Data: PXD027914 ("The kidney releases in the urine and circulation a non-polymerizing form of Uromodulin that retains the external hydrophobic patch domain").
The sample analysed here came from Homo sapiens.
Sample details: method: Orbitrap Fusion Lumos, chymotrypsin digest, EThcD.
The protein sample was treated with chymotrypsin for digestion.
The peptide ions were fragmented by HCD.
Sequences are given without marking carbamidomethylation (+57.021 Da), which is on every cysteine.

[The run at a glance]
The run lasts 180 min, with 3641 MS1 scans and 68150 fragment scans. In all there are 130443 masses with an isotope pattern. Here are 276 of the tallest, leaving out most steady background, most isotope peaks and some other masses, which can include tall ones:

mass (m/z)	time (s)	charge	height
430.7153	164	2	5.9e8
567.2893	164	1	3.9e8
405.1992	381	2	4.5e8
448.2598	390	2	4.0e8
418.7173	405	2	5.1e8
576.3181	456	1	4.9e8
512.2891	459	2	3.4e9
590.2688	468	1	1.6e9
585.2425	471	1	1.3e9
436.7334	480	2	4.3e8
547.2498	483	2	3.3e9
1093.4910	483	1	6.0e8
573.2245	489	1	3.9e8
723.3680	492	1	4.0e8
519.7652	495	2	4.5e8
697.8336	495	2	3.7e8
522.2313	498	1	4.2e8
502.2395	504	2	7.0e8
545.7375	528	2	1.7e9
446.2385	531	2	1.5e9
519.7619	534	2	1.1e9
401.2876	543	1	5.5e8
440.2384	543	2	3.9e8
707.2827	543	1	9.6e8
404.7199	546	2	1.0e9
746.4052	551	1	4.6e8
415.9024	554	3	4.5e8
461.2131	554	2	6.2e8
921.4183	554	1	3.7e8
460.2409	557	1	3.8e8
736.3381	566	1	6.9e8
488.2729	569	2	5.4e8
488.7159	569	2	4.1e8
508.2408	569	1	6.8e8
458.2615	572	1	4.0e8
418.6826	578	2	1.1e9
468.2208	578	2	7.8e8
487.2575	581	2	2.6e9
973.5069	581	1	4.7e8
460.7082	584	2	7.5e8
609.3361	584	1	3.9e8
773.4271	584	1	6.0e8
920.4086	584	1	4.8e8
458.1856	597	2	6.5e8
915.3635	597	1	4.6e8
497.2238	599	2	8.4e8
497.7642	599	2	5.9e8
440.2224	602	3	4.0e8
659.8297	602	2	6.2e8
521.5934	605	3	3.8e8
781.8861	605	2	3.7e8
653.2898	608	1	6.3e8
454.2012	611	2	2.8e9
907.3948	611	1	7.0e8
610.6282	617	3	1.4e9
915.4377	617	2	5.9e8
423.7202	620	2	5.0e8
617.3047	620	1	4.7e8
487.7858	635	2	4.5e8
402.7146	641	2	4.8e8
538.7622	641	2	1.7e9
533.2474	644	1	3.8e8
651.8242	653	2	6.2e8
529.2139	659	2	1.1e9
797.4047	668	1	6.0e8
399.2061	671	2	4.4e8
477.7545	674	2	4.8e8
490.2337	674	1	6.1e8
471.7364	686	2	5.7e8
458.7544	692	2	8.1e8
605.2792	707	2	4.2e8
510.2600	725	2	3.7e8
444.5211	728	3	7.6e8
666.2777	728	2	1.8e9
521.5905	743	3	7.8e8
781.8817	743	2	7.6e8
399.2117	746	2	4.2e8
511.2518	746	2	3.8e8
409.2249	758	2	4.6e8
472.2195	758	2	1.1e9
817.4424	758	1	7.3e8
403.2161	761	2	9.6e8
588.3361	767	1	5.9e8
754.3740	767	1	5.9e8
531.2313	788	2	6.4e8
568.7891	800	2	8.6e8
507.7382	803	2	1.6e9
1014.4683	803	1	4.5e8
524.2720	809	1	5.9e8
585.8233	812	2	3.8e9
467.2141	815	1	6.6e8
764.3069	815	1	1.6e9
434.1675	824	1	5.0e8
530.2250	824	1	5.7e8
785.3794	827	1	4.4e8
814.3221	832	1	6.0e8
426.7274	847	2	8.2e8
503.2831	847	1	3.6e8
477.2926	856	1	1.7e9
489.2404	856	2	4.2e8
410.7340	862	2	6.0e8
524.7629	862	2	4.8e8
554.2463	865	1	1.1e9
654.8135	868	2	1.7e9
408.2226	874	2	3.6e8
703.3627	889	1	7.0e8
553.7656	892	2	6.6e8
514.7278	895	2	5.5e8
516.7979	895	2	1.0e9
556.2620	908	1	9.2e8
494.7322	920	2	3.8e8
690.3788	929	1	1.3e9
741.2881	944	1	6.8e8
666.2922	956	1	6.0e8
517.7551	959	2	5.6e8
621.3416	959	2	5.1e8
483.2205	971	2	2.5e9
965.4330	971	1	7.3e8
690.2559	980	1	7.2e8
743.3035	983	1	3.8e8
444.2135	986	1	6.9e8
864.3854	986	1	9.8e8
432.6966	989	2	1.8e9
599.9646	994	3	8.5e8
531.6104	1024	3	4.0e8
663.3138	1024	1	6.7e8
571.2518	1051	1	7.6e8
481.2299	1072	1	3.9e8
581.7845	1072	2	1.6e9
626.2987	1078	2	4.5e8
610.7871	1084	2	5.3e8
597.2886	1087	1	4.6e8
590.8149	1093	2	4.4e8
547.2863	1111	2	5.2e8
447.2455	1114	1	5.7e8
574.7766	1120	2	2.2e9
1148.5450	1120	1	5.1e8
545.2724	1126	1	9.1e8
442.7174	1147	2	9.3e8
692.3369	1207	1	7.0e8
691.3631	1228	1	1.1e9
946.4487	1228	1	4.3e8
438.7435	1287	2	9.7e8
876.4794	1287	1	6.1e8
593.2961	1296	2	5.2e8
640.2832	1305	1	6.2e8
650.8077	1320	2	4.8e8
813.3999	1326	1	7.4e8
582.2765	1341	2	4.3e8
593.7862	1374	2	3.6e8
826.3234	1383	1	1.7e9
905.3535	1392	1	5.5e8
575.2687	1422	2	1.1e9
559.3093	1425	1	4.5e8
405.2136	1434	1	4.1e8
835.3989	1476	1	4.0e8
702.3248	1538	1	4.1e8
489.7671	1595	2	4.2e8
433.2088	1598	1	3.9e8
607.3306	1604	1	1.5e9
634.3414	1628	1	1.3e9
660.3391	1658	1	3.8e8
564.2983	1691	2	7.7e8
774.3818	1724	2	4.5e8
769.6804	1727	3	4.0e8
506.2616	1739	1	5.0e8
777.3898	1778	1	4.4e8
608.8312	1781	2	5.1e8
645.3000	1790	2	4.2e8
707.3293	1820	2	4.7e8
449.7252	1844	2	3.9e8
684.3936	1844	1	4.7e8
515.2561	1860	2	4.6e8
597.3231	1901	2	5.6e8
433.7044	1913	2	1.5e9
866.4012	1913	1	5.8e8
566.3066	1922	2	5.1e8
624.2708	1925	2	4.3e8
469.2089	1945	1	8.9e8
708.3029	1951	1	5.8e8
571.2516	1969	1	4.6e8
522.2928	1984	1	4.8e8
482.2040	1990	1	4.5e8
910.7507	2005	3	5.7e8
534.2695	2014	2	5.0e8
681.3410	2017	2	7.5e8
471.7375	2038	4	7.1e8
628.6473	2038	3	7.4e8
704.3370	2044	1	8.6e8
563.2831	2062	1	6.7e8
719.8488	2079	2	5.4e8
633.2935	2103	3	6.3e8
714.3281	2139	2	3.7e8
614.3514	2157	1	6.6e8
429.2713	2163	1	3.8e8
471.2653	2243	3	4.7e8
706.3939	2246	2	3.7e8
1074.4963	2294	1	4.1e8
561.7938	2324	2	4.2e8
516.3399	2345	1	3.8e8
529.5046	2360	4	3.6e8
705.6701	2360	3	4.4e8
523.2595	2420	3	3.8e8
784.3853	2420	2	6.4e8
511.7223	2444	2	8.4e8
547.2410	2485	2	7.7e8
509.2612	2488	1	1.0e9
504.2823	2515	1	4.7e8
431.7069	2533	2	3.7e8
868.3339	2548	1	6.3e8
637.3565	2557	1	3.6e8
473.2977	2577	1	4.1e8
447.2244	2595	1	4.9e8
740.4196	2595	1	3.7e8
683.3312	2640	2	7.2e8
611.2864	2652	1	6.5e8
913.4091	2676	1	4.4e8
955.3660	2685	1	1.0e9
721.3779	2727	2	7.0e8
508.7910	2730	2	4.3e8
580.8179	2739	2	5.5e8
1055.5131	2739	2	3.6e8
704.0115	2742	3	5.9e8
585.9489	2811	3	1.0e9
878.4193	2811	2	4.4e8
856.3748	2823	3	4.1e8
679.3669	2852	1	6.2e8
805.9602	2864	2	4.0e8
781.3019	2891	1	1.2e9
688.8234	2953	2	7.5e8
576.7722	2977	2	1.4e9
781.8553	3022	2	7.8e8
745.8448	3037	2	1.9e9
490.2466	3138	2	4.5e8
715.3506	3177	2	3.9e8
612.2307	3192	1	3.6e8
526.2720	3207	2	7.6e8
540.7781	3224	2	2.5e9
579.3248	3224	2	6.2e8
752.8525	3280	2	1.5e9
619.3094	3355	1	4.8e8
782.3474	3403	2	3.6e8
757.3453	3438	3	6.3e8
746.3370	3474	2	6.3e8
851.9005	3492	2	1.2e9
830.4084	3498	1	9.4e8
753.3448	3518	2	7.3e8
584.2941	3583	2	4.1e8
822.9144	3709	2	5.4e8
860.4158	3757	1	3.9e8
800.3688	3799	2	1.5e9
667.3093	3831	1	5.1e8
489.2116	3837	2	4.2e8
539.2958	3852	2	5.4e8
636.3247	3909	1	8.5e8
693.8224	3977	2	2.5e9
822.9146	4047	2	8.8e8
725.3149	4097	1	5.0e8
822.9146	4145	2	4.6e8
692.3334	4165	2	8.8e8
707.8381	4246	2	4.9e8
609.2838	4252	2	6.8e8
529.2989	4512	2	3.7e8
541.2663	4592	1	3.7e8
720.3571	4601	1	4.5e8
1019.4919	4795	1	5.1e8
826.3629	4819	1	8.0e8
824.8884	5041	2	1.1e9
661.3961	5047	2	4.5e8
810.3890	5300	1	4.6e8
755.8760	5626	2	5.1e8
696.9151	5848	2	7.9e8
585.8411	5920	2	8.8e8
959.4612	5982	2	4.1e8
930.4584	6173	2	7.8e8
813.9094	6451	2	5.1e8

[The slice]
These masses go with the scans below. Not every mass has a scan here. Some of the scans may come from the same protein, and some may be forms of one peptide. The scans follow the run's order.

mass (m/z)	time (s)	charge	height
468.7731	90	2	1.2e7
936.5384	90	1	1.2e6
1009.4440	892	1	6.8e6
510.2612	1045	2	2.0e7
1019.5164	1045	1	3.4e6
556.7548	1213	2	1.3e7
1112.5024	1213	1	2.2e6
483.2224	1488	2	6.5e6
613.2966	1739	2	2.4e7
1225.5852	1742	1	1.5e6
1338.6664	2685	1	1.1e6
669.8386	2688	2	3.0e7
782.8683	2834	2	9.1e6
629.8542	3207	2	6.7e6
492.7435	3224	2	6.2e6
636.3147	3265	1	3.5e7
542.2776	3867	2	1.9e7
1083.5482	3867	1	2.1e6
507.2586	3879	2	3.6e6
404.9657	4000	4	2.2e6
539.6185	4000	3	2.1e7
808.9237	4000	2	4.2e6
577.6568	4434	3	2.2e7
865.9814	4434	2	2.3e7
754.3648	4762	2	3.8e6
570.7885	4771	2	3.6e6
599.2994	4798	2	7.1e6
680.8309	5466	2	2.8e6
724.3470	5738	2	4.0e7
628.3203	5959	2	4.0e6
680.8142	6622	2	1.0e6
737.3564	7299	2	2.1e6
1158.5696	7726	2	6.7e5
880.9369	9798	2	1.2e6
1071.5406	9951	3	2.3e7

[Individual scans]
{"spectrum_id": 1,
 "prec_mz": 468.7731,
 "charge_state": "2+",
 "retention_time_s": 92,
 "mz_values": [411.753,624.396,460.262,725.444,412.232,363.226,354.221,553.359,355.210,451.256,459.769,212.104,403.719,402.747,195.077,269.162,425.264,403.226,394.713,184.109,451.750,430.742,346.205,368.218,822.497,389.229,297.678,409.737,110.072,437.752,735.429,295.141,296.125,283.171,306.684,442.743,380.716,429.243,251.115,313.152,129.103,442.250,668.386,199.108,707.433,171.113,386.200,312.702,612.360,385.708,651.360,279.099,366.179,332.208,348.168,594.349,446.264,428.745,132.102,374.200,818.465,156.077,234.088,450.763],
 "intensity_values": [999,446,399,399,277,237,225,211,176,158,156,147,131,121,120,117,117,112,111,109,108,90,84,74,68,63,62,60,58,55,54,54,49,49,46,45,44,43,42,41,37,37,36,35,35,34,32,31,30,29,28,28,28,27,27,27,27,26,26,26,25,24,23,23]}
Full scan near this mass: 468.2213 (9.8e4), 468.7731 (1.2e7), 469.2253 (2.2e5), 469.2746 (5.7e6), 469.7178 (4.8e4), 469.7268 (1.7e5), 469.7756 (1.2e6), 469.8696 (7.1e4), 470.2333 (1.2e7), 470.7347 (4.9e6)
Putative peptide: NPTAKRHL, probability 99%
Protein: Glutaminyl-peptide cyclotransferase (QPCT, Q16769)
Matched peaks:
132.10  y1
269.16  y2
425.26  y3
553.36  y4
624.40  y5
312.70  y5(2+)
725.44  y6
363.23  y6(2+)
822.50  y7
411.75  y7(2+)
212.10  b2
313.15  b3
668.39  b6
403.23  b7(2+)
707.43  y6-H2O
354.22  y6-H2O(2+)
402.75  y7-H2O(2+)
195.08  b2-NH3
295.14  b3-H2O
296.13  b3-NH3
366.18  b4-H2O
651.36  b6-NH3
394.71  b7-NH3(2+)
184.11  a2
459.77  precursor-H2O(2+)
460.26  precursor-NH3(2+)
171.11  int. PT-CO
199.11  int. PT
110.07  immonium H

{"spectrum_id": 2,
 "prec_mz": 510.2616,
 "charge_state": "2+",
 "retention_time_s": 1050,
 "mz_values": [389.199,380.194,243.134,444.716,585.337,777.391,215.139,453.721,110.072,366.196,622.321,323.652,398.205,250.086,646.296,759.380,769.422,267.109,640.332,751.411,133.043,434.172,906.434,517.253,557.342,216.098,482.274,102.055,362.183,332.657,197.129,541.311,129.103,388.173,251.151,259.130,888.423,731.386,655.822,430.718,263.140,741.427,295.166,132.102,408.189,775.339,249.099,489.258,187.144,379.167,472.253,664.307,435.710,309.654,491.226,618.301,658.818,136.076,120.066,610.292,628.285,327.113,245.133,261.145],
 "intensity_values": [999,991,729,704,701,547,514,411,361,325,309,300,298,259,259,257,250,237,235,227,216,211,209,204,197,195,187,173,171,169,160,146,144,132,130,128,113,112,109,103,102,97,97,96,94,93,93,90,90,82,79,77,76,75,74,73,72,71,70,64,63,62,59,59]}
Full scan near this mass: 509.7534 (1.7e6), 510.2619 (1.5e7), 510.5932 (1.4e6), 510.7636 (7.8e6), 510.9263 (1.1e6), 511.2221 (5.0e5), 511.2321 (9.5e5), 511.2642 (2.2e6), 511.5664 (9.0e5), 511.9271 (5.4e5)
Putative peptide: IEHELHEL, probability 99%
Protein: Glutaminyl-peptide cyclotransferase (QPCT, Q16769)
Matched peaks:
132.10  y1
261.15  y2
398.21  y3
640.33  y5
777.39  y6
389.20  y6(2+)
906.43  y7
453.72  y7(2+)
243.13  b2
380.19  b3
622.32  b5
759.38  b6
888.42  b7
444.72  b7(2+)
362.18  b3-H2O
491.23  b4-H2O
435.71  b7-H2O(2+)
215.14  a2
731.39  a6
249.10  int. EH-H2O
251.15  int. LH
267.11  int. EH
517.25  int. HELH
102.06  immonium E
110.07  immonium H

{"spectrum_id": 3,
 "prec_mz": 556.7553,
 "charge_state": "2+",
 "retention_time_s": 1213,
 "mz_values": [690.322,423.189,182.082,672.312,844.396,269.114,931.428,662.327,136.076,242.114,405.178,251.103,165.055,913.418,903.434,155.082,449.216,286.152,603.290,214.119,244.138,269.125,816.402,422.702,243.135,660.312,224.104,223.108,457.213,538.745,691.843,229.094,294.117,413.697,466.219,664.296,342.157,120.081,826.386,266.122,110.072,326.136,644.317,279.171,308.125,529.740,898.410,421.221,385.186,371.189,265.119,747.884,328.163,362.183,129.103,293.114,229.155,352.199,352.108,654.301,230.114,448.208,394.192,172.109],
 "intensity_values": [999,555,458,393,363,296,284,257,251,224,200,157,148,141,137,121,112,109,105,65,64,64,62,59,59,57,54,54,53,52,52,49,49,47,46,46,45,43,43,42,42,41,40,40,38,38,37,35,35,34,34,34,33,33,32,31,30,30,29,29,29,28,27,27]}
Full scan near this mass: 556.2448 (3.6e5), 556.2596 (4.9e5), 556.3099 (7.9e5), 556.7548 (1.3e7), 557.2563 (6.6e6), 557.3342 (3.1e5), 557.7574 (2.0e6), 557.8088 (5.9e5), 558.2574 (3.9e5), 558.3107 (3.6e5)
Putative peptide: ERYPGSPGSY, probability 99%
Protein: Glutaminyl-peptide cyclotransferase (QPCT, Q16769)
Matched peaks:
182.08  y1
269.11  y2
326.14  y3
423.19  y4
664.30  y7
286.15  b2
449.22  b3
603.29  b5
690.32  b6
394.19  b7(2+)
844.40  b8
422.70  b8(2+)
931.43  b9
466.22  b9(2+)
251.10  y2-H2O
308.13  y3-H2O
405.18  y4-H2O
269.13  b2-NH3
672.31  b6-H2O
385.19  b7-H2O(2+)
826.39  b8-H2O
413.70  b8-H2O(2+)
913.42  b9-H2O
457.21  b9-H2O(2+)
421.22  a3
662.33  a6
816.40  a8
903.43  a9
155.08  int. PG
224.10  int. PGS-H2O
242.11  int. PGS
136.08  immonium Y

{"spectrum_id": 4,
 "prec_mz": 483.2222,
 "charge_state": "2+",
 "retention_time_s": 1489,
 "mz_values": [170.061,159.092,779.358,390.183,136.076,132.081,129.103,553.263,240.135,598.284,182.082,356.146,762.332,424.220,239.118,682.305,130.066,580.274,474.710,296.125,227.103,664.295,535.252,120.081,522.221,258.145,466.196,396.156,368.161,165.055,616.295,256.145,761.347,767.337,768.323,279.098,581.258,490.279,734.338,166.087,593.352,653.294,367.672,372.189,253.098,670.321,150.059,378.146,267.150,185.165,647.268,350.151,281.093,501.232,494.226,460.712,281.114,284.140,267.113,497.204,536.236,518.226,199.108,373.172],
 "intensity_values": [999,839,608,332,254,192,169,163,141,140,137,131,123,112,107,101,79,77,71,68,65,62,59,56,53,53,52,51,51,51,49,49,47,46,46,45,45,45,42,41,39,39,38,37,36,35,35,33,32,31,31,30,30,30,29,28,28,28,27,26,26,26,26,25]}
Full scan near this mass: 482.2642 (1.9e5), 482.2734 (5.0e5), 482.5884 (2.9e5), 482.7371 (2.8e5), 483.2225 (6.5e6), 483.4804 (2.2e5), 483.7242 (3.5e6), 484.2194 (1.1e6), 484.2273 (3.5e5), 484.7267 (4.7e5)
Putative peptide: WPEEKNY, probability 99%
Protein: Glutaminyl-peptide cyclotransferase (QPCT, Q16769)
Matched peaks:
182.08  y1
296.13  y2
424.22  y3
553.26  y4
682.31  y5
779.36  y6
390.18  y6(2+)
284.14  b2
670.32  b5
279.10  y2-NH3
535.25  y4-H2O
536.24  y4-NH3
664.30  y5-H2O
761.35  y6-H2O
762.33  y6-NH3
653.29  b5-NH3
767.34  b6-NH3
256.15  a2
474.71  precursor-NH3(2+)
199.11  int. PE-CO
227.10  int. PE
240.14  int. EK-H2O
258.15  int. EK
356.15  int. PEE
372.19  int. EKN
501.23  int. EEKN
598.28  int. PEEKN
136.08  immonium Y
159.09  immonium W

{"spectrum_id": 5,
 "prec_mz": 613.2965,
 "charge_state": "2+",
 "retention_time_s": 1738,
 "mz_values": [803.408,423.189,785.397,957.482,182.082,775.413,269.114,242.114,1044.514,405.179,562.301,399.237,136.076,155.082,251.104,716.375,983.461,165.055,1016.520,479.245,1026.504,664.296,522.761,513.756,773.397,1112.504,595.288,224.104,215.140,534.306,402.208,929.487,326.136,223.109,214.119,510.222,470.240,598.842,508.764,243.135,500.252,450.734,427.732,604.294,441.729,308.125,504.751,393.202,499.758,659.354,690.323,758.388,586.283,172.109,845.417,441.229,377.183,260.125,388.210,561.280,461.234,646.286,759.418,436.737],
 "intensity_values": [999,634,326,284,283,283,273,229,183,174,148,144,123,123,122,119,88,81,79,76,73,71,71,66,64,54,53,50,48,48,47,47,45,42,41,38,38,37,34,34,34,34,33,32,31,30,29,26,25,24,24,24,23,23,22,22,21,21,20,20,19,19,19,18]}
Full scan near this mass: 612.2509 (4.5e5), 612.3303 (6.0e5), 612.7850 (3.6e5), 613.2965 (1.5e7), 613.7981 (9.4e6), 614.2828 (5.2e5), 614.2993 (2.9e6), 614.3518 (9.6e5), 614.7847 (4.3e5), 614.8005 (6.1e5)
Relative to scan 3, this peptide measures about 113.08 Da heavier. The peaks in common include scan 3's y1, y2, y3, y4 and y7. Moved by the same mass, divided by the ion's charge: that scan's b2 to 399.24 (b3 here), b3 to 562.30 (b4 here), b5 to 716.38 (b6 here), b6 to 803.41 (b7 here), b7(2+) to 450.73 (b8(2+) here).
Putative peptide: IERYPGSPGSY, probability 99%
Protein: Glutaminyl-peptide cyclotransferase (QPCT, Q16769)
Matched peaks:
182.08  y1
269.11  y2
326.14  y3
423.19  y4
510.22  y5
664.30  y7
983.46  y9
1112.50  y10
243.14  b2
399.24  b3
562.30  b4
659.35  b5
716.38  b6
803.41  b7
402.21  b7(2+)
450.73  b8(2+)
957.48  b9
479.25  b9(2+)
1044.51  b10
522.76  b10(2+)
251.10  y2-H2O
308.13  y3-H2O
405.18  y4-H2O
646.29  y7-H2O
785.40  b7-H2O
393.20  b7-H2O(2+)
441.73  b8-H2O(2+)
470.24  b9-H2O(2+)
1026.50  b10-H2O
513.76  b10-H2O(2+)
215.14  a2
534.31  a4
775.41  a7
929.49  a9
1016.52  a10
604.29  precursor-H2O(2+)
155.08  int. PG
224.10  int. PGS-H2O
242.11  int. PGS
136.08  immonium Y

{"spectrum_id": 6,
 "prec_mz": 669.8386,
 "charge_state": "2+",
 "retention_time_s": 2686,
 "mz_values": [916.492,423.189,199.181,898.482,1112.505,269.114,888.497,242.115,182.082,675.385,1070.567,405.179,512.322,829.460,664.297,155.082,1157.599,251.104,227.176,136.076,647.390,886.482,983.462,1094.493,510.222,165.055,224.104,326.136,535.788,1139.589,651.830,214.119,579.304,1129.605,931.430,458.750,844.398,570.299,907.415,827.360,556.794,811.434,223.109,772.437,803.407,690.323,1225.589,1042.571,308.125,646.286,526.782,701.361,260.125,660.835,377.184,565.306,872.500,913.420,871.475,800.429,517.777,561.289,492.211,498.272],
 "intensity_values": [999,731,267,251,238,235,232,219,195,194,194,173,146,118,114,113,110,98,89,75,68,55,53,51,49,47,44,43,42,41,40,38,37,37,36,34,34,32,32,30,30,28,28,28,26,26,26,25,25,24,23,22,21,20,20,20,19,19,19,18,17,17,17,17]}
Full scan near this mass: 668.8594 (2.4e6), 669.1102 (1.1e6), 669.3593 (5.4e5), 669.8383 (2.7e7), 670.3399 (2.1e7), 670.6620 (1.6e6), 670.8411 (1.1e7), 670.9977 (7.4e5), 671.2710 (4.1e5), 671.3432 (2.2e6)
Relative to scan 5, the neutral mass is about 113.08 Da heavier. Shared peaks include scan 5's y1, y2, y3, y4, y5, y7, y9 and y10. Shifted by that mass: scan 5's b3 to 512.32 (b4 here), b4 to 675.39 (b5 here), b5 to 772.44 (b6 here), b6 to 829.46 (b7 here), b7 to 916.49 (b8 here).
Putative peptide: LIERYPGSPGSY, probability 99%
Protein: Glutaminyl-peptide cyclotransferase (QPCT, Q16769)
Matched peaks:
182.08  y1
269.11  y2
326.14  y3
423.19  y4
510.22  y5
664.30  y7
827.36  y8
983.46  y9
1112.51  y10
1225.59  y11
227.18  b2
512.32  b4
675.39  b5
772.44  b6
829.46  b7
916.49  b8
458.75  b8(2+)
1070.57  b10
535.79  b10(2+)
1157.60  b11
579.30  b11(2+)
251.10  y2-H2O
308.13  y3-H2O
405.18  y4-H2O
492.21  y5-H2O
646.29  y7-H2O
1094.49  y10-H2O
898.48  b8-H2O
498.27  b9-H2O(2+)
526.78  b10-H2O(2+)
1139.59  b11-H2O
570.30  b11-H2O(2+)
199.18  a2
647.39  a5
888.50  a8
1042.57  a10
1129.61  a11
660.84  precursor-H2O(2+)
155.08  int. PG
224.10  int. PGS-H2O
242.12  int. PGS
136.08  immonium Y

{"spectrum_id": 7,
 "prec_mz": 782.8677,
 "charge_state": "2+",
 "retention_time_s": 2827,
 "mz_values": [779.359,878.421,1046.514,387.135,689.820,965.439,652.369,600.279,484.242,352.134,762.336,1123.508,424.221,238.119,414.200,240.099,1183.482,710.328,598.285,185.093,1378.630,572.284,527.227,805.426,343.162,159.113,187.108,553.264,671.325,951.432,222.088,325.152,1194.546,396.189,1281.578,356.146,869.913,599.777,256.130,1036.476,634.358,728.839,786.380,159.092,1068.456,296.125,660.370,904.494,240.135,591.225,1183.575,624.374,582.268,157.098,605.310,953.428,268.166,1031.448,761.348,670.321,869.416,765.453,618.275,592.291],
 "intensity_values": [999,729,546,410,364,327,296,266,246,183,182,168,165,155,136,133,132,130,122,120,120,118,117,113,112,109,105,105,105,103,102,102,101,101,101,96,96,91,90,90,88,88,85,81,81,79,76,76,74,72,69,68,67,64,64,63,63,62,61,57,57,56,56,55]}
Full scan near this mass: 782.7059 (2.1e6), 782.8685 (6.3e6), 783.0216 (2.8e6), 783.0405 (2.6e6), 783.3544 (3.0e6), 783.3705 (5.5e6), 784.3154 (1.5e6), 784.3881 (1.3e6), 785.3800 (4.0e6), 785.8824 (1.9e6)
Compared with scan 4, the neutral mass is about 599.29 Da heavier. Recurring here: scan 4's y2, y3, y4 and y6. Moved by the same mass, divided by the ion's charge: scan 4's y5 to 1281.58 (y11 here), y6(2+) to 689.82 (y12(2+) here).
Putative peptide: VSPSASAWPEEKNY, probability 99%
Protein: Glutaminyl-peptide cyclotransferase (QPCT, Q16769)
Matched peaks:
296.13  y2
424.22  y3
553.26  y4
779.36  y6
965.44  y7
1036.48  y8
1123.51  y9
1194.55  y10
1281.58  y11
1378.63  y12
689.82  y12(2+)
187.11  b2
786.38  b8
761.35  y6-H2O
762.34  y6-NH3
159.11  a2
238.12  int. PSA-H2O
256.13  int. PSA
343.16  int. SPSA
356.15  int. PEE
414.20  int. PSASA
484.24  int. PEEK
598.29  int. PEEKN
600.28  int. PSASAW
159.09  immonium W

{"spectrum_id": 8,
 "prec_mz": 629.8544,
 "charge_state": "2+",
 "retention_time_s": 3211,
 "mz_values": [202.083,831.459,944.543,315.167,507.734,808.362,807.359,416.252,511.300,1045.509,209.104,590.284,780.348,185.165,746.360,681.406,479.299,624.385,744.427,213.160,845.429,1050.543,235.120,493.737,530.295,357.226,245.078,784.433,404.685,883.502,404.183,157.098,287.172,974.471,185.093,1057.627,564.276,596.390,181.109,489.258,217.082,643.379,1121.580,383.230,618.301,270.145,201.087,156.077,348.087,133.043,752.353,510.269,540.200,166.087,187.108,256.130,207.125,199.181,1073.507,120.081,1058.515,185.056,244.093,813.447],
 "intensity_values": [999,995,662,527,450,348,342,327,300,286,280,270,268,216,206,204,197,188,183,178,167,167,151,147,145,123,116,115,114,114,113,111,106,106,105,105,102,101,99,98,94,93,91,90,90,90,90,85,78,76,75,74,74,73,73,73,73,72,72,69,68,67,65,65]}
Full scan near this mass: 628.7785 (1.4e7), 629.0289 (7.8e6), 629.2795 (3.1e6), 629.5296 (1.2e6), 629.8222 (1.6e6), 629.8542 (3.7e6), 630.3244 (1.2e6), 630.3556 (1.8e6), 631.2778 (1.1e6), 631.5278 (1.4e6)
Putative peptide: SNIISTLNPTAK, probability 99%
Protein: Glutaminyl-peptide cyclotransferase (QPCT, Q16769)
Matched peaks:
416.25  y4
530.30  y5
643.38  y6
744.43  y7
831.46  y8
944.54  y9
1057.63  y10
202.08  b2
315.17  b3
813.45  y8-H2O
185.06  b2-NH3
287.17  a3
270.15  int. PTA

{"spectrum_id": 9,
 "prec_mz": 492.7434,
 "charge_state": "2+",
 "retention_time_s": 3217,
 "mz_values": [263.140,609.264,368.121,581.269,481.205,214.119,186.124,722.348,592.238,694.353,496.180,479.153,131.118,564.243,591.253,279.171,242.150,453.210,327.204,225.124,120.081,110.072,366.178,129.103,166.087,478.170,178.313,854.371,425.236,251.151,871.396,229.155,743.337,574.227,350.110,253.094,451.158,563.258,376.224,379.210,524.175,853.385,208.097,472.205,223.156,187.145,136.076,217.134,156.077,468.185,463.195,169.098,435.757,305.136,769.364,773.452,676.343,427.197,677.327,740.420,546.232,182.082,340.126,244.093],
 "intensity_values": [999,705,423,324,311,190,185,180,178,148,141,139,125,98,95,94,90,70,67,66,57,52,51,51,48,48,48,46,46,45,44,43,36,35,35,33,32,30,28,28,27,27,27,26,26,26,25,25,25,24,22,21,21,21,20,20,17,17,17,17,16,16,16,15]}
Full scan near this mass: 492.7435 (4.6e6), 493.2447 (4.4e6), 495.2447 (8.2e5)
Putative peptide: IQDDHIPF, probability 95%; else QDDHIPFL, probability 5%
Protein: Glutaminyl-peptide cyclotransferase (QPCT, Q16769)
Matched peaks (first sequence):
166.09  y1
263.14  y2
376.22  y3
743.34  y6
871.40  y7
242.15  b2
472.21  b4
609.26  b5
305.14  b5(2+)
722.35  b6
853.39  y7-H2O
854.37  y7-NH3
427.20  y7-H2O(2+)
225.12  b2-NH3
591.25  b5-H2O
592.24  b5-NH3
581.27  a5
694.35  a6
223.16  int. HI-CO
244.09  int. QD
251.15  int. HI
253.09  int. DH
366.18  int. DHI
368.12  int. DDH
481.21  int. DDHI
496.18  int. QDDH
110.07  immonium H
120.08  immonium F

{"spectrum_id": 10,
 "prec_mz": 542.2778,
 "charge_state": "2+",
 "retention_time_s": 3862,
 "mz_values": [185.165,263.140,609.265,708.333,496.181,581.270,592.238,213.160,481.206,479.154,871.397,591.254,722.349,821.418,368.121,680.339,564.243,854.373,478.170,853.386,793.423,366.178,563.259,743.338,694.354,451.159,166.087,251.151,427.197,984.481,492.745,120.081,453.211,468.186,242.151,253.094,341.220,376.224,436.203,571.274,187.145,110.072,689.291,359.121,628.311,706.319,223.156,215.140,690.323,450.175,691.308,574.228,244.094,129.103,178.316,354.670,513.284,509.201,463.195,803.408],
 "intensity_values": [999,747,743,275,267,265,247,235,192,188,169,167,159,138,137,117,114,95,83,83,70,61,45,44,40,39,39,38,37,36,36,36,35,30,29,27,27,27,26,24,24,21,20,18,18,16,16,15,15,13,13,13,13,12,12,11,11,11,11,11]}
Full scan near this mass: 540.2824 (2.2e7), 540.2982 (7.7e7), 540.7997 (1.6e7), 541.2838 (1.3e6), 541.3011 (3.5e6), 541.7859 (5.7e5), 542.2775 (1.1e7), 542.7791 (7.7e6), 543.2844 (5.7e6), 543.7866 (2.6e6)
Against scan 9, the neutral mass is about 99.07 Da heavier. Shared peaks include scan 9's y1, y2, y3, y6 and y7. Moved by the same mass, divided by the ion's charge: scan 9's b2 to 341.22 (b3 here), b4 to 571.27 (b5 here), b5 to 708.33 (b6 here), b5(2+) to 354.67 (b6(2+) here), b6 to 821.42 (b7 here).
Putative peptide: VIQDDHIPF, probability 99%
Protein: Glutaminyl-peptide cyclotransferase (QPCT, Q16769)
Matched peaks:
166.09  y1
263.14  y2
376.22  y3
513.28  y4
628.31  y5
743.34  y6
871.40  y7
436.20  y7(2+)
984.48  y8
492.75  y8(2+)
213.16  b2
341.22  b3
571.27  b5
708.33  b6
354.67  b6(2+)
821.42  b7
853.39  y7-H2O
854.37  y7-NH3
427.20  y7-H2O(2+)
690.32  b6-H2O
691.31  b6-NH3
803.41  b7-H2O
185.17  a2
680.34  a6
793.42  a7
223.16  int. HI-CO
242.15  int. IQ
244.09  int. QD
251.15  int. HI
253.09  int. DH
359.12  int. QDD
366.18  int. DHI
368.12  int. DDH
481.21  int. DDHI
496.18  int. QDDH
110.07  immonium H
120.08  immonium F

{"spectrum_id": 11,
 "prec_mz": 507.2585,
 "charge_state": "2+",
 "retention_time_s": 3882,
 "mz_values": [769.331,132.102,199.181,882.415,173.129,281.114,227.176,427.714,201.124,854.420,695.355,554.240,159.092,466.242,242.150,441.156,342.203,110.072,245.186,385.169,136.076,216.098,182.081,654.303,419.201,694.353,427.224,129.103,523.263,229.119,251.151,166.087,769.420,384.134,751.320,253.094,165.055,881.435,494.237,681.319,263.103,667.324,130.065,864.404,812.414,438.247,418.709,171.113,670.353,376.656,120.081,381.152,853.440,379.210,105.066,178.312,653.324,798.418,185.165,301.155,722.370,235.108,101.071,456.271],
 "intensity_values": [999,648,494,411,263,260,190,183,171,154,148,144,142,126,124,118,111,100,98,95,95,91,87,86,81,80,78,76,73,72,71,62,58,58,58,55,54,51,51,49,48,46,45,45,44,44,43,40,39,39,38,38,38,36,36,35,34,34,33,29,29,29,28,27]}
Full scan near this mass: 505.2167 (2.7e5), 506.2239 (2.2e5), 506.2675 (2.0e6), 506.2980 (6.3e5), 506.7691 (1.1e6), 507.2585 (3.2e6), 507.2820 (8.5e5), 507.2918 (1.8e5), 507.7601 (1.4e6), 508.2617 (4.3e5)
Putative peptide: SQLHGMDLL, probability 99%
Protein: Glutaminyl-peptide cyclotransferase (QPCT, Q16769)
Matched peaks:
132.10  y1
245.19  y2
798.42  y7
216.10  b2
466.24  b4
523.26  b5
654.30  b6
769.33  b7
385.17  b7(2+)
882.42  b8
227.18  y2-H2O
342.20  y3-H2O
667.32  y6-H2O
751.32  b7-H2O
376.66  b7-NH3(2+)
864.40  b8-H2O
438.25  a4
854.42  a8
201.12  int. DL-CO
229.12  int. DL
242.15  int. QL
251.15  int. LH
379.21  int. QLH
441.16  int. HGMD
101.07  immonium Q
110.07  immonium H

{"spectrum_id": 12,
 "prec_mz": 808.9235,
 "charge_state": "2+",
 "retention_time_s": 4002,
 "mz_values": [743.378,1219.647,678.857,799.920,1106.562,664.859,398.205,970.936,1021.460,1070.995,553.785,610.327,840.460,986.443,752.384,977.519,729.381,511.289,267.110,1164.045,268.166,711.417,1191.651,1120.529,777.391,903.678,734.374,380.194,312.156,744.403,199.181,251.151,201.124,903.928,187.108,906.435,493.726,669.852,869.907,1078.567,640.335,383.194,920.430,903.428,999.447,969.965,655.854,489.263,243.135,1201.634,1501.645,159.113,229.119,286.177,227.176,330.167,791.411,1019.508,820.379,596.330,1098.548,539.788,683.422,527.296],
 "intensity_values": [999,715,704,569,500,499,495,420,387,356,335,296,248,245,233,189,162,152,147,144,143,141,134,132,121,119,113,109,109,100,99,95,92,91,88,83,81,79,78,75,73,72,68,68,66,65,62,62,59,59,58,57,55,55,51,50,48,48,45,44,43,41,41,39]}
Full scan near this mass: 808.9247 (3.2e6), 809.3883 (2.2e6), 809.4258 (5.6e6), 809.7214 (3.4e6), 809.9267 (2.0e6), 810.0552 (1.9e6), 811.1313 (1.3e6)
Against scan 2, this peptide measures about 597.32 Da heavier. Recurring here: scan 2's y3, y5, y6 and y7. Moved by the same mass, divided by the ion's charge: scan 2's b2 to 840.46 (b7 here), b3 to 977.52 (b8 here), b5 to 1219.65 (b10 here), b7(2+) to 743.38 (b12(2+) here).
Putative peptide: ERLQAIEHELHEL, probability 98%
Protein: Glutaminyl-peptide cyclotransferase (QPCT, Q16769)
Matched peaks:
398.21  y3
511.29  y4
640.34  y5
777.39  y6
906.44  y7
744.40  y12(2+)
527.30  b4
711.42  b6
840.46  b7
977.52  b8
489.26  b8(2+)
1106.56  b9
553.79  b9(2+)
1219.65  b10
610.33  b10(2+)
678.86  b11(2+)
743.38  b12(2+)
243.14  y2-H2O
380.19  y3-H2O
1201.63  b10-H2O
669.85  b11-H2O(2+)
734.37  b12-H2O(2+)
683.42  a6
1078.57  a9
1191.65  a10
799.92  precursor-H2O(2+)
251.15  int. LH
267.11  int. EH

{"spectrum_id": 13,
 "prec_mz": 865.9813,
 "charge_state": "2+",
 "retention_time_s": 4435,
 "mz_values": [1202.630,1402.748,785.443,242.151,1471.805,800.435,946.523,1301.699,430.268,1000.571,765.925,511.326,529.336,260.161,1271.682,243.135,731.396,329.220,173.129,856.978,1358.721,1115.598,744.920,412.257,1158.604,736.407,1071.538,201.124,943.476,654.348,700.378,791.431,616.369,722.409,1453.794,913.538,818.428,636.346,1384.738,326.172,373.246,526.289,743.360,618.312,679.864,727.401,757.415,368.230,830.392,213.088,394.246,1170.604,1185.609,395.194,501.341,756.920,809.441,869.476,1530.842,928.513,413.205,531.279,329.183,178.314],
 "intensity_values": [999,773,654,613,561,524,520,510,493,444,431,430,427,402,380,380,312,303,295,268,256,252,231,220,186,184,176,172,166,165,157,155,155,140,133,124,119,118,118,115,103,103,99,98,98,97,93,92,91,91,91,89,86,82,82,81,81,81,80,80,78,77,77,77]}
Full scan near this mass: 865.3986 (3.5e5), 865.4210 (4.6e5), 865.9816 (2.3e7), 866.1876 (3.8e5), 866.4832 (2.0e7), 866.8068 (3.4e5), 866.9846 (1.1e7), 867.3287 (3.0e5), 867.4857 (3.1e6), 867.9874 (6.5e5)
Putative peptide: SLKTVSDSKPDLSLQL, probability 99%
Protein: Glutaminyl-peptide cyclotransferase (QPCT, Q16769)
Matched peaks:
260.16  y2
373.25  y3
785.44  y7
913.54  y8
1000.57  y9
1115.60  y10
1202.63  y11
1301.70  y12
1402.75  y13
1530.84  y14
765.93  y14(2+)
201.12  b2
329.22  b3
430.27  b4
529.34  b5
616.37  b6
731.40  b7
818.43  b8
946.52  b9
1158.60  b11
1271.68  b12
636.35  b12(2+)
1358.72  b13
679.86  b13(2+)
1471.81  b14
736.41  b14(2+)
800.44  b15(2+)
242.15  y2-H2O
243.14  y2-NH3
1185.61  y11-NH3
1384.74  y13-H2O
756.92  y14-H2O(2+)
757.42  y14-NH3(2+)
412.26  b4-H2O
511.33  b5-H2O
928.51  b9-H2O
1453.79  b14-H2O
727.40  b14-H2O(2+)
791.43  b15-H2O(2+)
173.13  a2
501.34  a5
856.98  precursor-H2O(2+)
213.09  int. PD
326.17  int. PDL
329.18  int. SLQ
413.21  int. PDLS
526.29  int. PDLSL
654.35  int. PDLSLQ

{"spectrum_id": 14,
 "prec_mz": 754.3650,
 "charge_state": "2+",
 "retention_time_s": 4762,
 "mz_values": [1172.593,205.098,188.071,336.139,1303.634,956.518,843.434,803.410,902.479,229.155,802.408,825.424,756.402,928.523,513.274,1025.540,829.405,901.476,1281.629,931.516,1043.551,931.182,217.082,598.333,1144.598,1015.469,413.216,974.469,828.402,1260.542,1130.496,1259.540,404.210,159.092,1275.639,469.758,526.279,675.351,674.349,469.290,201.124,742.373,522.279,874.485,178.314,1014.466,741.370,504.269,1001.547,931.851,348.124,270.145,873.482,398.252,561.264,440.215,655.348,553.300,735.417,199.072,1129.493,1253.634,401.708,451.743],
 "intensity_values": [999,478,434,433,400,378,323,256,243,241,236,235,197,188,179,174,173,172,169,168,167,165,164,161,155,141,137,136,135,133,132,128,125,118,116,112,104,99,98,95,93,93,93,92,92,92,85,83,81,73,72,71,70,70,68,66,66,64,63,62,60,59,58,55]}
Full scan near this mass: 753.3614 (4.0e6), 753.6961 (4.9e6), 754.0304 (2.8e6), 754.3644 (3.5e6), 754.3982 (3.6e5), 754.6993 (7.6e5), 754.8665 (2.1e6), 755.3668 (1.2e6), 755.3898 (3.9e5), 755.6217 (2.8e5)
Putative peptide: RQIAEGTSISEMW, probability 99%
Protein: Glutaminyl-peptide cyclotransferase (QPCT, Q16769)
Matched peaks:
205.10  y1
336.14  y2
398.25  b3
469.29  b4
598.33  b5
655.35  b6
756.40  b7
843.43  b8
956.52  b9
1043.55  b10
522.28  b10(2+)
1172.59  b11
1303.63  b12
825.42  b8-H2O
413.22  b8-H2O(2+)
469.76  b9-H2O(2+)
1025.54  b10-H2O
513.27  b10-H2O(2+)
928.52  a9
1144.60  a11
1275.64  a12
199.07  int. SE-H2O
201.12  int. SI
217.08  int. SE
348.12  int. SEM
159.09  immonium W

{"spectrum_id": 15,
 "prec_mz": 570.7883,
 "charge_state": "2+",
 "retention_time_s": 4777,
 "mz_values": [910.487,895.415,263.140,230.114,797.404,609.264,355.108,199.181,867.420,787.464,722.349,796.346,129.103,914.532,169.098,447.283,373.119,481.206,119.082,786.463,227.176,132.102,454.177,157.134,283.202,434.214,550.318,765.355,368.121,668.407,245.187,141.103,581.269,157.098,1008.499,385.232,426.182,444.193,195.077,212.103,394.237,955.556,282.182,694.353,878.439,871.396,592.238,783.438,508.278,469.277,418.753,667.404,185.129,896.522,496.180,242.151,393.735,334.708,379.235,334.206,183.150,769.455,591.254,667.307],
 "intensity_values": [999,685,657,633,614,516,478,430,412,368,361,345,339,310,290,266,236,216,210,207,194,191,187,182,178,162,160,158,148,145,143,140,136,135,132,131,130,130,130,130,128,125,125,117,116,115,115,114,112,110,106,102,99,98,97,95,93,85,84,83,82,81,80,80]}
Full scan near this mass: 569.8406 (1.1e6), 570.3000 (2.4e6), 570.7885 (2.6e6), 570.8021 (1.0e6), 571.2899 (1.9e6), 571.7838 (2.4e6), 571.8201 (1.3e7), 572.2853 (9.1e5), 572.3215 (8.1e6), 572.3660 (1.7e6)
Relative to scan 10, the neutral mass is about 57.02 Da heavier. Recurring here: that scan's y2 and y7. Moved by the same mass: that scan's b6 to 765.36 (b7 here), b7 to 878.44 (b8 here).
Putative peptide: GVIQDDHIPF, probability 50%
Protein: Glutaminyl-peptide cyclotransferase (QPCT, Q16769), if the peptide is right
Matched peaks:
263.14  y2
871.40  y7
157.10  b2
765.36  b7
878.44  b8
129.10  a2

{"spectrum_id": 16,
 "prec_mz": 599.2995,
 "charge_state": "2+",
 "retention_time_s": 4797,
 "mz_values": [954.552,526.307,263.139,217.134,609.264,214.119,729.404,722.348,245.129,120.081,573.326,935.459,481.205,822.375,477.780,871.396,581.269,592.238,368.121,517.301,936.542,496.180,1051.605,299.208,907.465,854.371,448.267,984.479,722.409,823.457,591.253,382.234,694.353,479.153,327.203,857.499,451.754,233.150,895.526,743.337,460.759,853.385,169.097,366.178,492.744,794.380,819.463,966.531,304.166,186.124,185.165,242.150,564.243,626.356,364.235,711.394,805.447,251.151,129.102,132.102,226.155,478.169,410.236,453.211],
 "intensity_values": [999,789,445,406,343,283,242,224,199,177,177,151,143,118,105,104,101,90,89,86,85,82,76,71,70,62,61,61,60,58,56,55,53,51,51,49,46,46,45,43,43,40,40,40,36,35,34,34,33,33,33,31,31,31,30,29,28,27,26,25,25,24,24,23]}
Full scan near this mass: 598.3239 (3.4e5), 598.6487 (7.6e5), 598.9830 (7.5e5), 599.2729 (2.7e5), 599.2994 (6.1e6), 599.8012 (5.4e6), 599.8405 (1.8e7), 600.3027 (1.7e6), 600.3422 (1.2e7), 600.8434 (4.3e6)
Compared with scan 10, this peptide measures about 114.04 Da heavier. Shared peaks include scan 10's y2, y6, y7, y8 and y8(2+). Shifted by that mass: scan 10's b2 to 327.20 (b4 here), b6 to 822.38 (b8 here), b7 to 935.46 (b9 here).
Putative peptide: GGVIQDDHIPF, probability 99%
Protein: Glutaminyl-peptide cyclotransferase (QPCT, Q16769)
Matched peaks:
263.14  y2
743.34  y6
871.40  y7
984.48  y8
492.74  y8(2+)
214.12  b3
327.20  b4
822.38  b8
935.46  b9
245.13  y2-H2O
853.39  y7-H2O
854.37  y7-NH3
186.12  a3
299.21  a4
794.38  a8
907.47  a9
366.18  int. DHI
368.12  int. DDH
481.21  int. DDHI
496.18  int. QDDH
120.08  immonium F

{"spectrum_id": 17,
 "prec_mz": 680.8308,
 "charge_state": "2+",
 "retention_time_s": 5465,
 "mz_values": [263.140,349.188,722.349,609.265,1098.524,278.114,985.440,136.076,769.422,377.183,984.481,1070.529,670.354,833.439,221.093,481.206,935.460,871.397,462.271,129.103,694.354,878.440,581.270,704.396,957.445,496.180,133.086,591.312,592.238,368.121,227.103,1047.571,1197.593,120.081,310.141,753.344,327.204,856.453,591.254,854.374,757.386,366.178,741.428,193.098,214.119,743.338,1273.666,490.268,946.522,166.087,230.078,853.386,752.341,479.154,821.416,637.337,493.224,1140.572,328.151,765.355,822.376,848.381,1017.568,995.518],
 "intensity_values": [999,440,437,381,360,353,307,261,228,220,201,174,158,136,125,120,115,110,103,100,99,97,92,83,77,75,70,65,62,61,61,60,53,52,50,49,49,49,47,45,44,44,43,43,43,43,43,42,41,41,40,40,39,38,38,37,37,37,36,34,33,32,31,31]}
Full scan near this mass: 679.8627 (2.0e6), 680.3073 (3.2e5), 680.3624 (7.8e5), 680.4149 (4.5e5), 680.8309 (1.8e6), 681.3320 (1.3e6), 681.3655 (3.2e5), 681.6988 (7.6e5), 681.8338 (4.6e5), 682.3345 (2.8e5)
Relative to scan 16, the neutral mass is about 163.06 Da heavier. Shared peaks include scan 16's y2, y6, y7 and y8. Shifted by that mass: scan 16's b3 to 377.18 (b4 here), b4 to 490.27 (b5 here), b8 to 985.44 (b9 here), b9 to 1098.52 (b10 here).
Putative peptide: YGGVIQDDHIPF, probability 99%
Protein: Glutaminyl-peptide cyclotransferase (QPCT, Q16769)
Matched peaks:
166.09  y1
263.14  y2
743.34  y6
871.40  y7
984.48  y8
1140.57  y10
1197.59  y11
221.09  b2
278.11  b3
377.18  b4
490.27  b5
848.38  b8
985.44  b9
493.22  b9(2+)
1098.52  b10
853.39  y7-H2O
854.37  y7-NH3
193.10  a2
349.19  a4
462.27  a5
957.45  a9
1070.53  a10
214.12  int. GGV
327.20  int. GGVI
366.18  int. DHI
368.12  int. DDH
481.21  int. DDHI
496.18  int. QDDH
120.08  immonium F
136.08  immonium Y

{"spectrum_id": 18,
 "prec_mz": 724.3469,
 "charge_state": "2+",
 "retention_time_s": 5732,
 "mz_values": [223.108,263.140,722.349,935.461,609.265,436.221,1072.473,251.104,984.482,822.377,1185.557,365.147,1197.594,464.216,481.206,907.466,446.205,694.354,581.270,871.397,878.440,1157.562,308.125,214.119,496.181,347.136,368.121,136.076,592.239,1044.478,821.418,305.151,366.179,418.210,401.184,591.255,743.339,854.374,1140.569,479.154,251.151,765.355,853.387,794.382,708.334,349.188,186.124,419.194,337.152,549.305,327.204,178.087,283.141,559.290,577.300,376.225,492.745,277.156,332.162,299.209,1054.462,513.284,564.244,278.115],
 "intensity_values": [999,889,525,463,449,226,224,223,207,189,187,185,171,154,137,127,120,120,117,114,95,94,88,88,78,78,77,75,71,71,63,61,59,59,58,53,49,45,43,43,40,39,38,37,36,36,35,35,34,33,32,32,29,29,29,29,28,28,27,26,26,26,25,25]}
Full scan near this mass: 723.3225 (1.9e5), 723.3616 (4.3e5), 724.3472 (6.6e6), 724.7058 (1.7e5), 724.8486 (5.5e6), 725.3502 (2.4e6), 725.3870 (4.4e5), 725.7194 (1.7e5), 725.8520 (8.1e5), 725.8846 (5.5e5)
Compared with scan 17, this peptide measures about 87.03 Da heavier. The peaks in common include that scan's y2, y6, y7, y8, y10 and y11. Shifted by that mass: that scan's b2 to 308.13 (b3 here), b3 to 365.15 (b4 here), b4 to 464.22 (b5 here), b5 to 577.30 (b6 here), b9 to 1072.47 (b10 here).
Putative peptide: SYGGVIQDDHIPF, probability 99%
Protein: Glutaminyl-peptide cyclotransferase (QPCT, Q16769)
Matched peaks:
263.14  y2
376.23  y3
513.28  y4
743.34  y6
871.40  y7
984.48  y8
492.75  y8(2+)
1140.57  y10
1197.59  y11
251.10  b2
308.13  b3
365.15  b4
464.22  b5
577.30  b6
1072.47  b10
1185.56  b11
853.39  y7-H2O
854.37  y7-NH3
347.14  b4-H2O
446.21  b5-H2O
559.29  b6-H2O
1054.46  b10-H2O
223.11  a2
337.15  a4
436.22  a5
549.31  a6
1044.48  a10
1157.56  a11
214.12  int. GGV
251.15  int. HI
278.12  int. YGG
327.20  int. GGVI
366.18  int. DHI
368.12  int. DDH
481.21  int. DDHI
496.18  int. QDDH
136.08  immonium Y

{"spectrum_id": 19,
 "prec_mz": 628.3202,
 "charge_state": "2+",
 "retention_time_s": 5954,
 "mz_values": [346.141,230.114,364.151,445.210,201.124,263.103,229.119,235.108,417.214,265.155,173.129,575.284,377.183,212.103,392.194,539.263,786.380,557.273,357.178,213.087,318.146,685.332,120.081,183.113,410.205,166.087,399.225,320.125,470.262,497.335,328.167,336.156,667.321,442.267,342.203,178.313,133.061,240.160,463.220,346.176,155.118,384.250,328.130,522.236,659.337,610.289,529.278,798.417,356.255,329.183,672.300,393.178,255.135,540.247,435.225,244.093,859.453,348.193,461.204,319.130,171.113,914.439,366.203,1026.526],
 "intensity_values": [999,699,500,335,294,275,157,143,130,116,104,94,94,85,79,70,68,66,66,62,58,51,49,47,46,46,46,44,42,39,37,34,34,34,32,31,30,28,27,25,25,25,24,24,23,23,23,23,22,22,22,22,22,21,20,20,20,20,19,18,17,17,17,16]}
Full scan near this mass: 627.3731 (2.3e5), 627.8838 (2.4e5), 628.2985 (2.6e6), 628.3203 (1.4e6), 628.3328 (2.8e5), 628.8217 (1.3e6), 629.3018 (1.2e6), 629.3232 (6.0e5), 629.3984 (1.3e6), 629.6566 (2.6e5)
Putative peptide: DLIGAPNPTFPN, probability 99%
Protein: Glutaminyl-peptide cyclotransferase (QPCT, Q16769)
Matched peaks:
133.06  y1
230.11  y2
377.18  y3
575.28  y5
786.38  y7
914.44  y9
229.12  b2
342.20  b3
399.23  b4
470.26  b5
1026.53  b10
212.10  y2-H2O
213.09  y2-NH3
461.20  y4-NH3
557.27  y5-H2O
672.30  y6-NH3
201.12  a2
442.27  a5
328.17  int. PTF-H2O
346.18  int. PTF
410.21  int. PNPT
120.08  immonium F

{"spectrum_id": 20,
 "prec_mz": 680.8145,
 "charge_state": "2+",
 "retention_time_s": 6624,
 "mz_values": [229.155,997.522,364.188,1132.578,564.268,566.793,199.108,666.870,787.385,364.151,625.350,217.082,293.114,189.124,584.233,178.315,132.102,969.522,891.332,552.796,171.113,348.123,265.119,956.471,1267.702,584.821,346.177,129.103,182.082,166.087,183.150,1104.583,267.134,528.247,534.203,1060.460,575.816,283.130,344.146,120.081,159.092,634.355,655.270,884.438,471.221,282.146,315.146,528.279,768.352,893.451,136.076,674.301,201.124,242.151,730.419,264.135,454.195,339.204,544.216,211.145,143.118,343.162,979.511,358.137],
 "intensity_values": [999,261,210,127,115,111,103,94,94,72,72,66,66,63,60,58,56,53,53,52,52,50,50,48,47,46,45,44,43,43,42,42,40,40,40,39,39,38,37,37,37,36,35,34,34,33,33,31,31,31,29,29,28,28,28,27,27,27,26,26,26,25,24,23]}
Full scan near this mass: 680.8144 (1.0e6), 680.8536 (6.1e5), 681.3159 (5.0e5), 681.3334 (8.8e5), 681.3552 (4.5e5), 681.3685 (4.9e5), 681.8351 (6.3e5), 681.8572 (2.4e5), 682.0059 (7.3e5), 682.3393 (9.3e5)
Putative peptide: SEMWQNDLQPL, probability 99%
Protein: Glutaminyl-peptide cyclotransferase (QPCT, Q16769)
Matched peaks:
132.10  y1
229.16  y2
217.08  b2
348.12  b3
534.20  b4
891.33  b7
211.15  y2-H2O
339.20  y3-H2O
343.16  int. NDL
358.14  int. QND
471.22  int. QNDL
544.22  int. WQND
159.09  immonium W

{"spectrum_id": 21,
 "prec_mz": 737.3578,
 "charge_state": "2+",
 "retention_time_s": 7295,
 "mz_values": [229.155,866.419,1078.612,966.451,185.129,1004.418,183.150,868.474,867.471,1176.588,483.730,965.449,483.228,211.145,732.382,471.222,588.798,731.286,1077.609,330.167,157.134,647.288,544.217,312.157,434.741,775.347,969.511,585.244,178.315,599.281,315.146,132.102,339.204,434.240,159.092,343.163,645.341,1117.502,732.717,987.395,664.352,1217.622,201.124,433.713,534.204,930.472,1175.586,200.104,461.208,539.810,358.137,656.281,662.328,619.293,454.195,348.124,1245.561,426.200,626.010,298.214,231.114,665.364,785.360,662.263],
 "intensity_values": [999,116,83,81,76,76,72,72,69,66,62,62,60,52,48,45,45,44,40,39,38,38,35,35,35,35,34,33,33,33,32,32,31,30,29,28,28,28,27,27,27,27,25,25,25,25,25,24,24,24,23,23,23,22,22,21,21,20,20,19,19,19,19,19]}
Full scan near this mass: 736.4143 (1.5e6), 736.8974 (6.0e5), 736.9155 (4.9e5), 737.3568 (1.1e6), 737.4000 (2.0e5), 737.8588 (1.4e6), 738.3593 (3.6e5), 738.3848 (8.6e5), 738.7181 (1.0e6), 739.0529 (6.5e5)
Compared with scan 20, the neutral mass is about 113.09 Da heavier. Shared peaks include that scan's y1 and y2. Moved by the same mass: that scan's b2 to 330.17 (b3 here), b3 to 461.21 (b4 here), b4 to 647.29 (b5 here), b7 to 1004.42 (b8 here).
Putative peptide: ISEMWQNDLQPL, probability 99%
Protein: Glutaminyl-peptide cyclotransferase (QPCT, Q16769)
Matched peaks:
132.10  y1
229.16  y2
201.12  b2
330.17  b3
461.21  b4
647.29  b5
775.35  b6
1004.42  b8
1117.50  b9
1245.56  b10
211.15  y2-H2O
339.20  y3-H2O
312.16  b3-H2O
987.40  b8-NH3
619.29  a5
315.15  int. WQ
343.16  int. NDL
348.12  int. SEM
358.14  int. QND
471.22  int. QNDL
534.20  int. SEMW
544.22  int. WQND
159.09  immonium W

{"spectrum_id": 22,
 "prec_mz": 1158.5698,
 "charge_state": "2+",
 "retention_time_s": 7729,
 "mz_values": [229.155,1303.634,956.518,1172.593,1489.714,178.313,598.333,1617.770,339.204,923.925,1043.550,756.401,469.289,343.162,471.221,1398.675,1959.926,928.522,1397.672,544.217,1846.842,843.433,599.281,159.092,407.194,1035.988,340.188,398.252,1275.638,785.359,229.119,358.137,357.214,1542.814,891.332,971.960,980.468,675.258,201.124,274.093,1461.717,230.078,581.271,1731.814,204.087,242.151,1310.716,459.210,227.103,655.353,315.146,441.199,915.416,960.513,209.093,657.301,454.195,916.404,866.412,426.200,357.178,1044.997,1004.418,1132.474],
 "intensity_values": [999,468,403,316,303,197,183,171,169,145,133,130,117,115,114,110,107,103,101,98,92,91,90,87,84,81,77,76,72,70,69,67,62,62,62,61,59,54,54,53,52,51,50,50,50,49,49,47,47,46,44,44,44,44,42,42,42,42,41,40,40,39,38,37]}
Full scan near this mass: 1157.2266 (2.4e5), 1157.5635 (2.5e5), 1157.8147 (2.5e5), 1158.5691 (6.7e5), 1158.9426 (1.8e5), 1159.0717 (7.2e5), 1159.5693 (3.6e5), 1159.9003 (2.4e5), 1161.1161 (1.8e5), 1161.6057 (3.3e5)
Against scan 14, the neutral mass is about 808.41 Da heavier. Shared peaks include that scan's b5, b6, b7, b8, b9, b10, b11 and b12.
Putative peptide: RQIAEGTSISEMWQNDLQPL, probability 99%
Protein: Glutaminyl-peptide cyclotransferase (QPCT, Q16769)
Matched peaks:
229.16  y2
357.21  y3
398.25  b3
469.29  b4
598.33  b5
655.35  b6
756.40  b7
843.43  b8
956.52  b9
1043.55  b10
1172.59  b11
1303.63  b12
1489.71  b13
1617.77  b14
1731.81  b15
866.41  b15(2+)
1846.84  b16
923.93  b16(2+)
1959.93  b17
980.47  b17(2+)
339.20  y3-H2O
340.19  y3-NH3
915.42  b16-NH3(2+)
971.96  b17-NH3(2+)
1035.99  b18-NH3(2+)
928.52  a9
1275.64  a12
1461.72  a13
201.12  int. SI
229.12  int. DL
230.08  int. ND
242.15  int. QI
315.15  int. WQ
343.16  int. NDL
357.18  int. DLQ
358.14  int. QND
471.22  int. QNDL
544.22  int. WQND
159.09  immonium W

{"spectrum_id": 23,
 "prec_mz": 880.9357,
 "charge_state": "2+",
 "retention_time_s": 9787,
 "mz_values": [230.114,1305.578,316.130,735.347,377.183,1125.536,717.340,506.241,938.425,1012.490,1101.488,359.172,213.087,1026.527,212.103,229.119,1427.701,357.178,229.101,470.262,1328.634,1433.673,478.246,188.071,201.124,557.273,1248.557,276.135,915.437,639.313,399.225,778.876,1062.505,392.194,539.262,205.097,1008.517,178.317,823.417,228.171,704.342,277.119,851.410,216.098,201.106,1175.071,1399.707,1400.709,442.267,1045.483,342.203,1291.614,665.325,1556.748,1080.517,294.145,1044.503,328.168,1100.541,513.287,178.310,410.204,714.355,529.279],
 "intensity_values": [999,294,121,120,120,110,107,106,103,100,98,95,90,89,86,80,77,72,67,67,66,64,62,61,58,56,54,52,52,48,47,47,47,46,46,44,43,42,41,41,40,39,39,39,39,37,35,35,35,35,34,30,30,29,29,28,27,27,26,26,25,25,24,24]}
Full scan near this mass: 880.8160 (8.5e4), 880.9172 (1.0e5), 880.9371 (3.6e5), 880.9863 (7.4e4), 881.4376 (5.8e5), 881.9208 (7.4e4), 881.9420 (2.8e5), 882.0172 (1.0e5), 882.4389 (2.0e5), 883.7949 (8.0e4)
Compared with scan 19, this peptide measures about 505.23 Da heavier. Recurring here: scan 19's b2, b3, b4, b5, b10, y2 and y3. Moved by the same mass: scan 19's y5 to 1080.52 (y9 here), y7 to 1291.61 (y11 here).
Putative peptide: DLIGAPNPTFPNFFPN, probability 99%
Protein: Glutaminyl-peptide cyclotransferase (QPCT, Q16769)
Matched peaks:
230.11  y2
377.18  y3
735.35  y6
1080.52  y9
1291.61  y11
229.12  b2
342.20  b3
399.23  b4
470.26  b5
1026.53  b10
212.10  y2-H2O
213.09  y2-NH3
359.17  y3-H2O
506.24  y4-H2O
1062.51  y9-H2O
1008.52  b10-H2O
201.12  a2
442.27  a5
410.20  int. PNPT
557.27  int. PNPTF
704.34  int. PTFPNF

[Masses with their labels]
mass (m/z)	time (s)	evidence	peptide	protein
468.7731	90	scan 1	NPTAKRHL	QPCT
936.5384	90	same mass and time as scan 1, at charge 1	NPTAKRHL	QPCT
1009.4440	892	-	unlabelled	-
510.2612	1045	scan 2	IEHELHEL	QPCT
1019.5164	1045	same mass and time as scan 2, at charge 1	IEHELHEL	QPCT
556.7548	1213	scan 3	ERYPGSPGSY	QPCT
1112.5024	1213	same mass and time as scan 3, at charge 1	ERYPGSPGSY	QPCT
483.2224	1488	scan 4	WPEEKNY	QPCT
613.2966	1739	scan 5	IERYPGSPGSY	QPCT
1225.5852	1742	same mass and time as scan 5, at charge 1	IERYPGSPGSY	QPCT
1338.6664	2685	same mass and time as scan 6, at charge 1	LIERYPGSPGSY	QPCT
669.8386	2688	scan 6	LIERYPGSPGSY	QPCT
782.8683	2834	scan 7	VSPSASAWPEEKNY	QPCT
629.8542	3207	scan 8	SNIISTLNPTAK	QPCT
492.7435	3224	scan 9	IQDDHIPF	QPCT
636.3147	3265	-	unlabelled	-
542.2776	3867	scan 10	VIQDDHIPF	QPCT
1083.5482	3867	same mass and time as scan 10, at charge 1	VIQDDHIPF	QPCT
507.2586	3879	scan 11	SQLHGMDLL	QPCT
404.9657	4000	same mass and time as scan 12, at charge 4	ERLQAIEHELHEL	QPCT
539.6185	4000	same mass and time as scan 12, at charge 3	ERLQAIEHELHEL	QPCT
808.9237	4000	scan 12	ERLQAIEHELHEL	QPCT
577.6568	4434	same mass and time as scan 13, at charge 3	SLKTVSDSKPDLSLQL	QPCT
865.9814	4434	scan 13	SLKTVSDSKPDLSLQL	QPCT
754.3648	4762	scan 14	RQIAEGTSISEMW	QPCT
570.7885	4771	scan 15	GVIQDDHIPF (uncertain)	QPCT, if the peptide is right
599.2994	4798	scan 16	GGVIQDDHIPF	QPCT
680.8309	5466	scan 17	YGGVIQDDHIPF	QPCT
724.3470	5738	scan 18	SYGGVIQDDHIPF	QPCT
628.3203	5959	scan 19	DLIGAPNPTFPN	QPCT
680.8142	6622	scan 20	SEMWQNDLQPL	QPCT
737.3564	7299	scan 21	ISEMWQNDLQPL	QPCT
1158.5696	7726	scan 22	RQIAEGTSISEMWQNDLQPL	QPCT
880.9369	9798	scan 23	DLIGAPNPTFPNFFPN	QPCT
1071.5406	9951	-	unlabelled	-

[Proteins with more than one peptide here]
- Scans 1, 2, 3, 4, 5, 6, 7, 8, 9, 10, 11, 12, 13, 14, 16, 17, 18, 19, 20, 21, 22 and 23: 22 peptides of Glutaminyl-peptide cyclotransferase (QPCT, Q16769). These scans cover residues 29-42, 54-85, 121-135, 180-195, 236-244, 248-263, 269-281 and 298-310 of its 361 residues. Scan 15 may belong here too.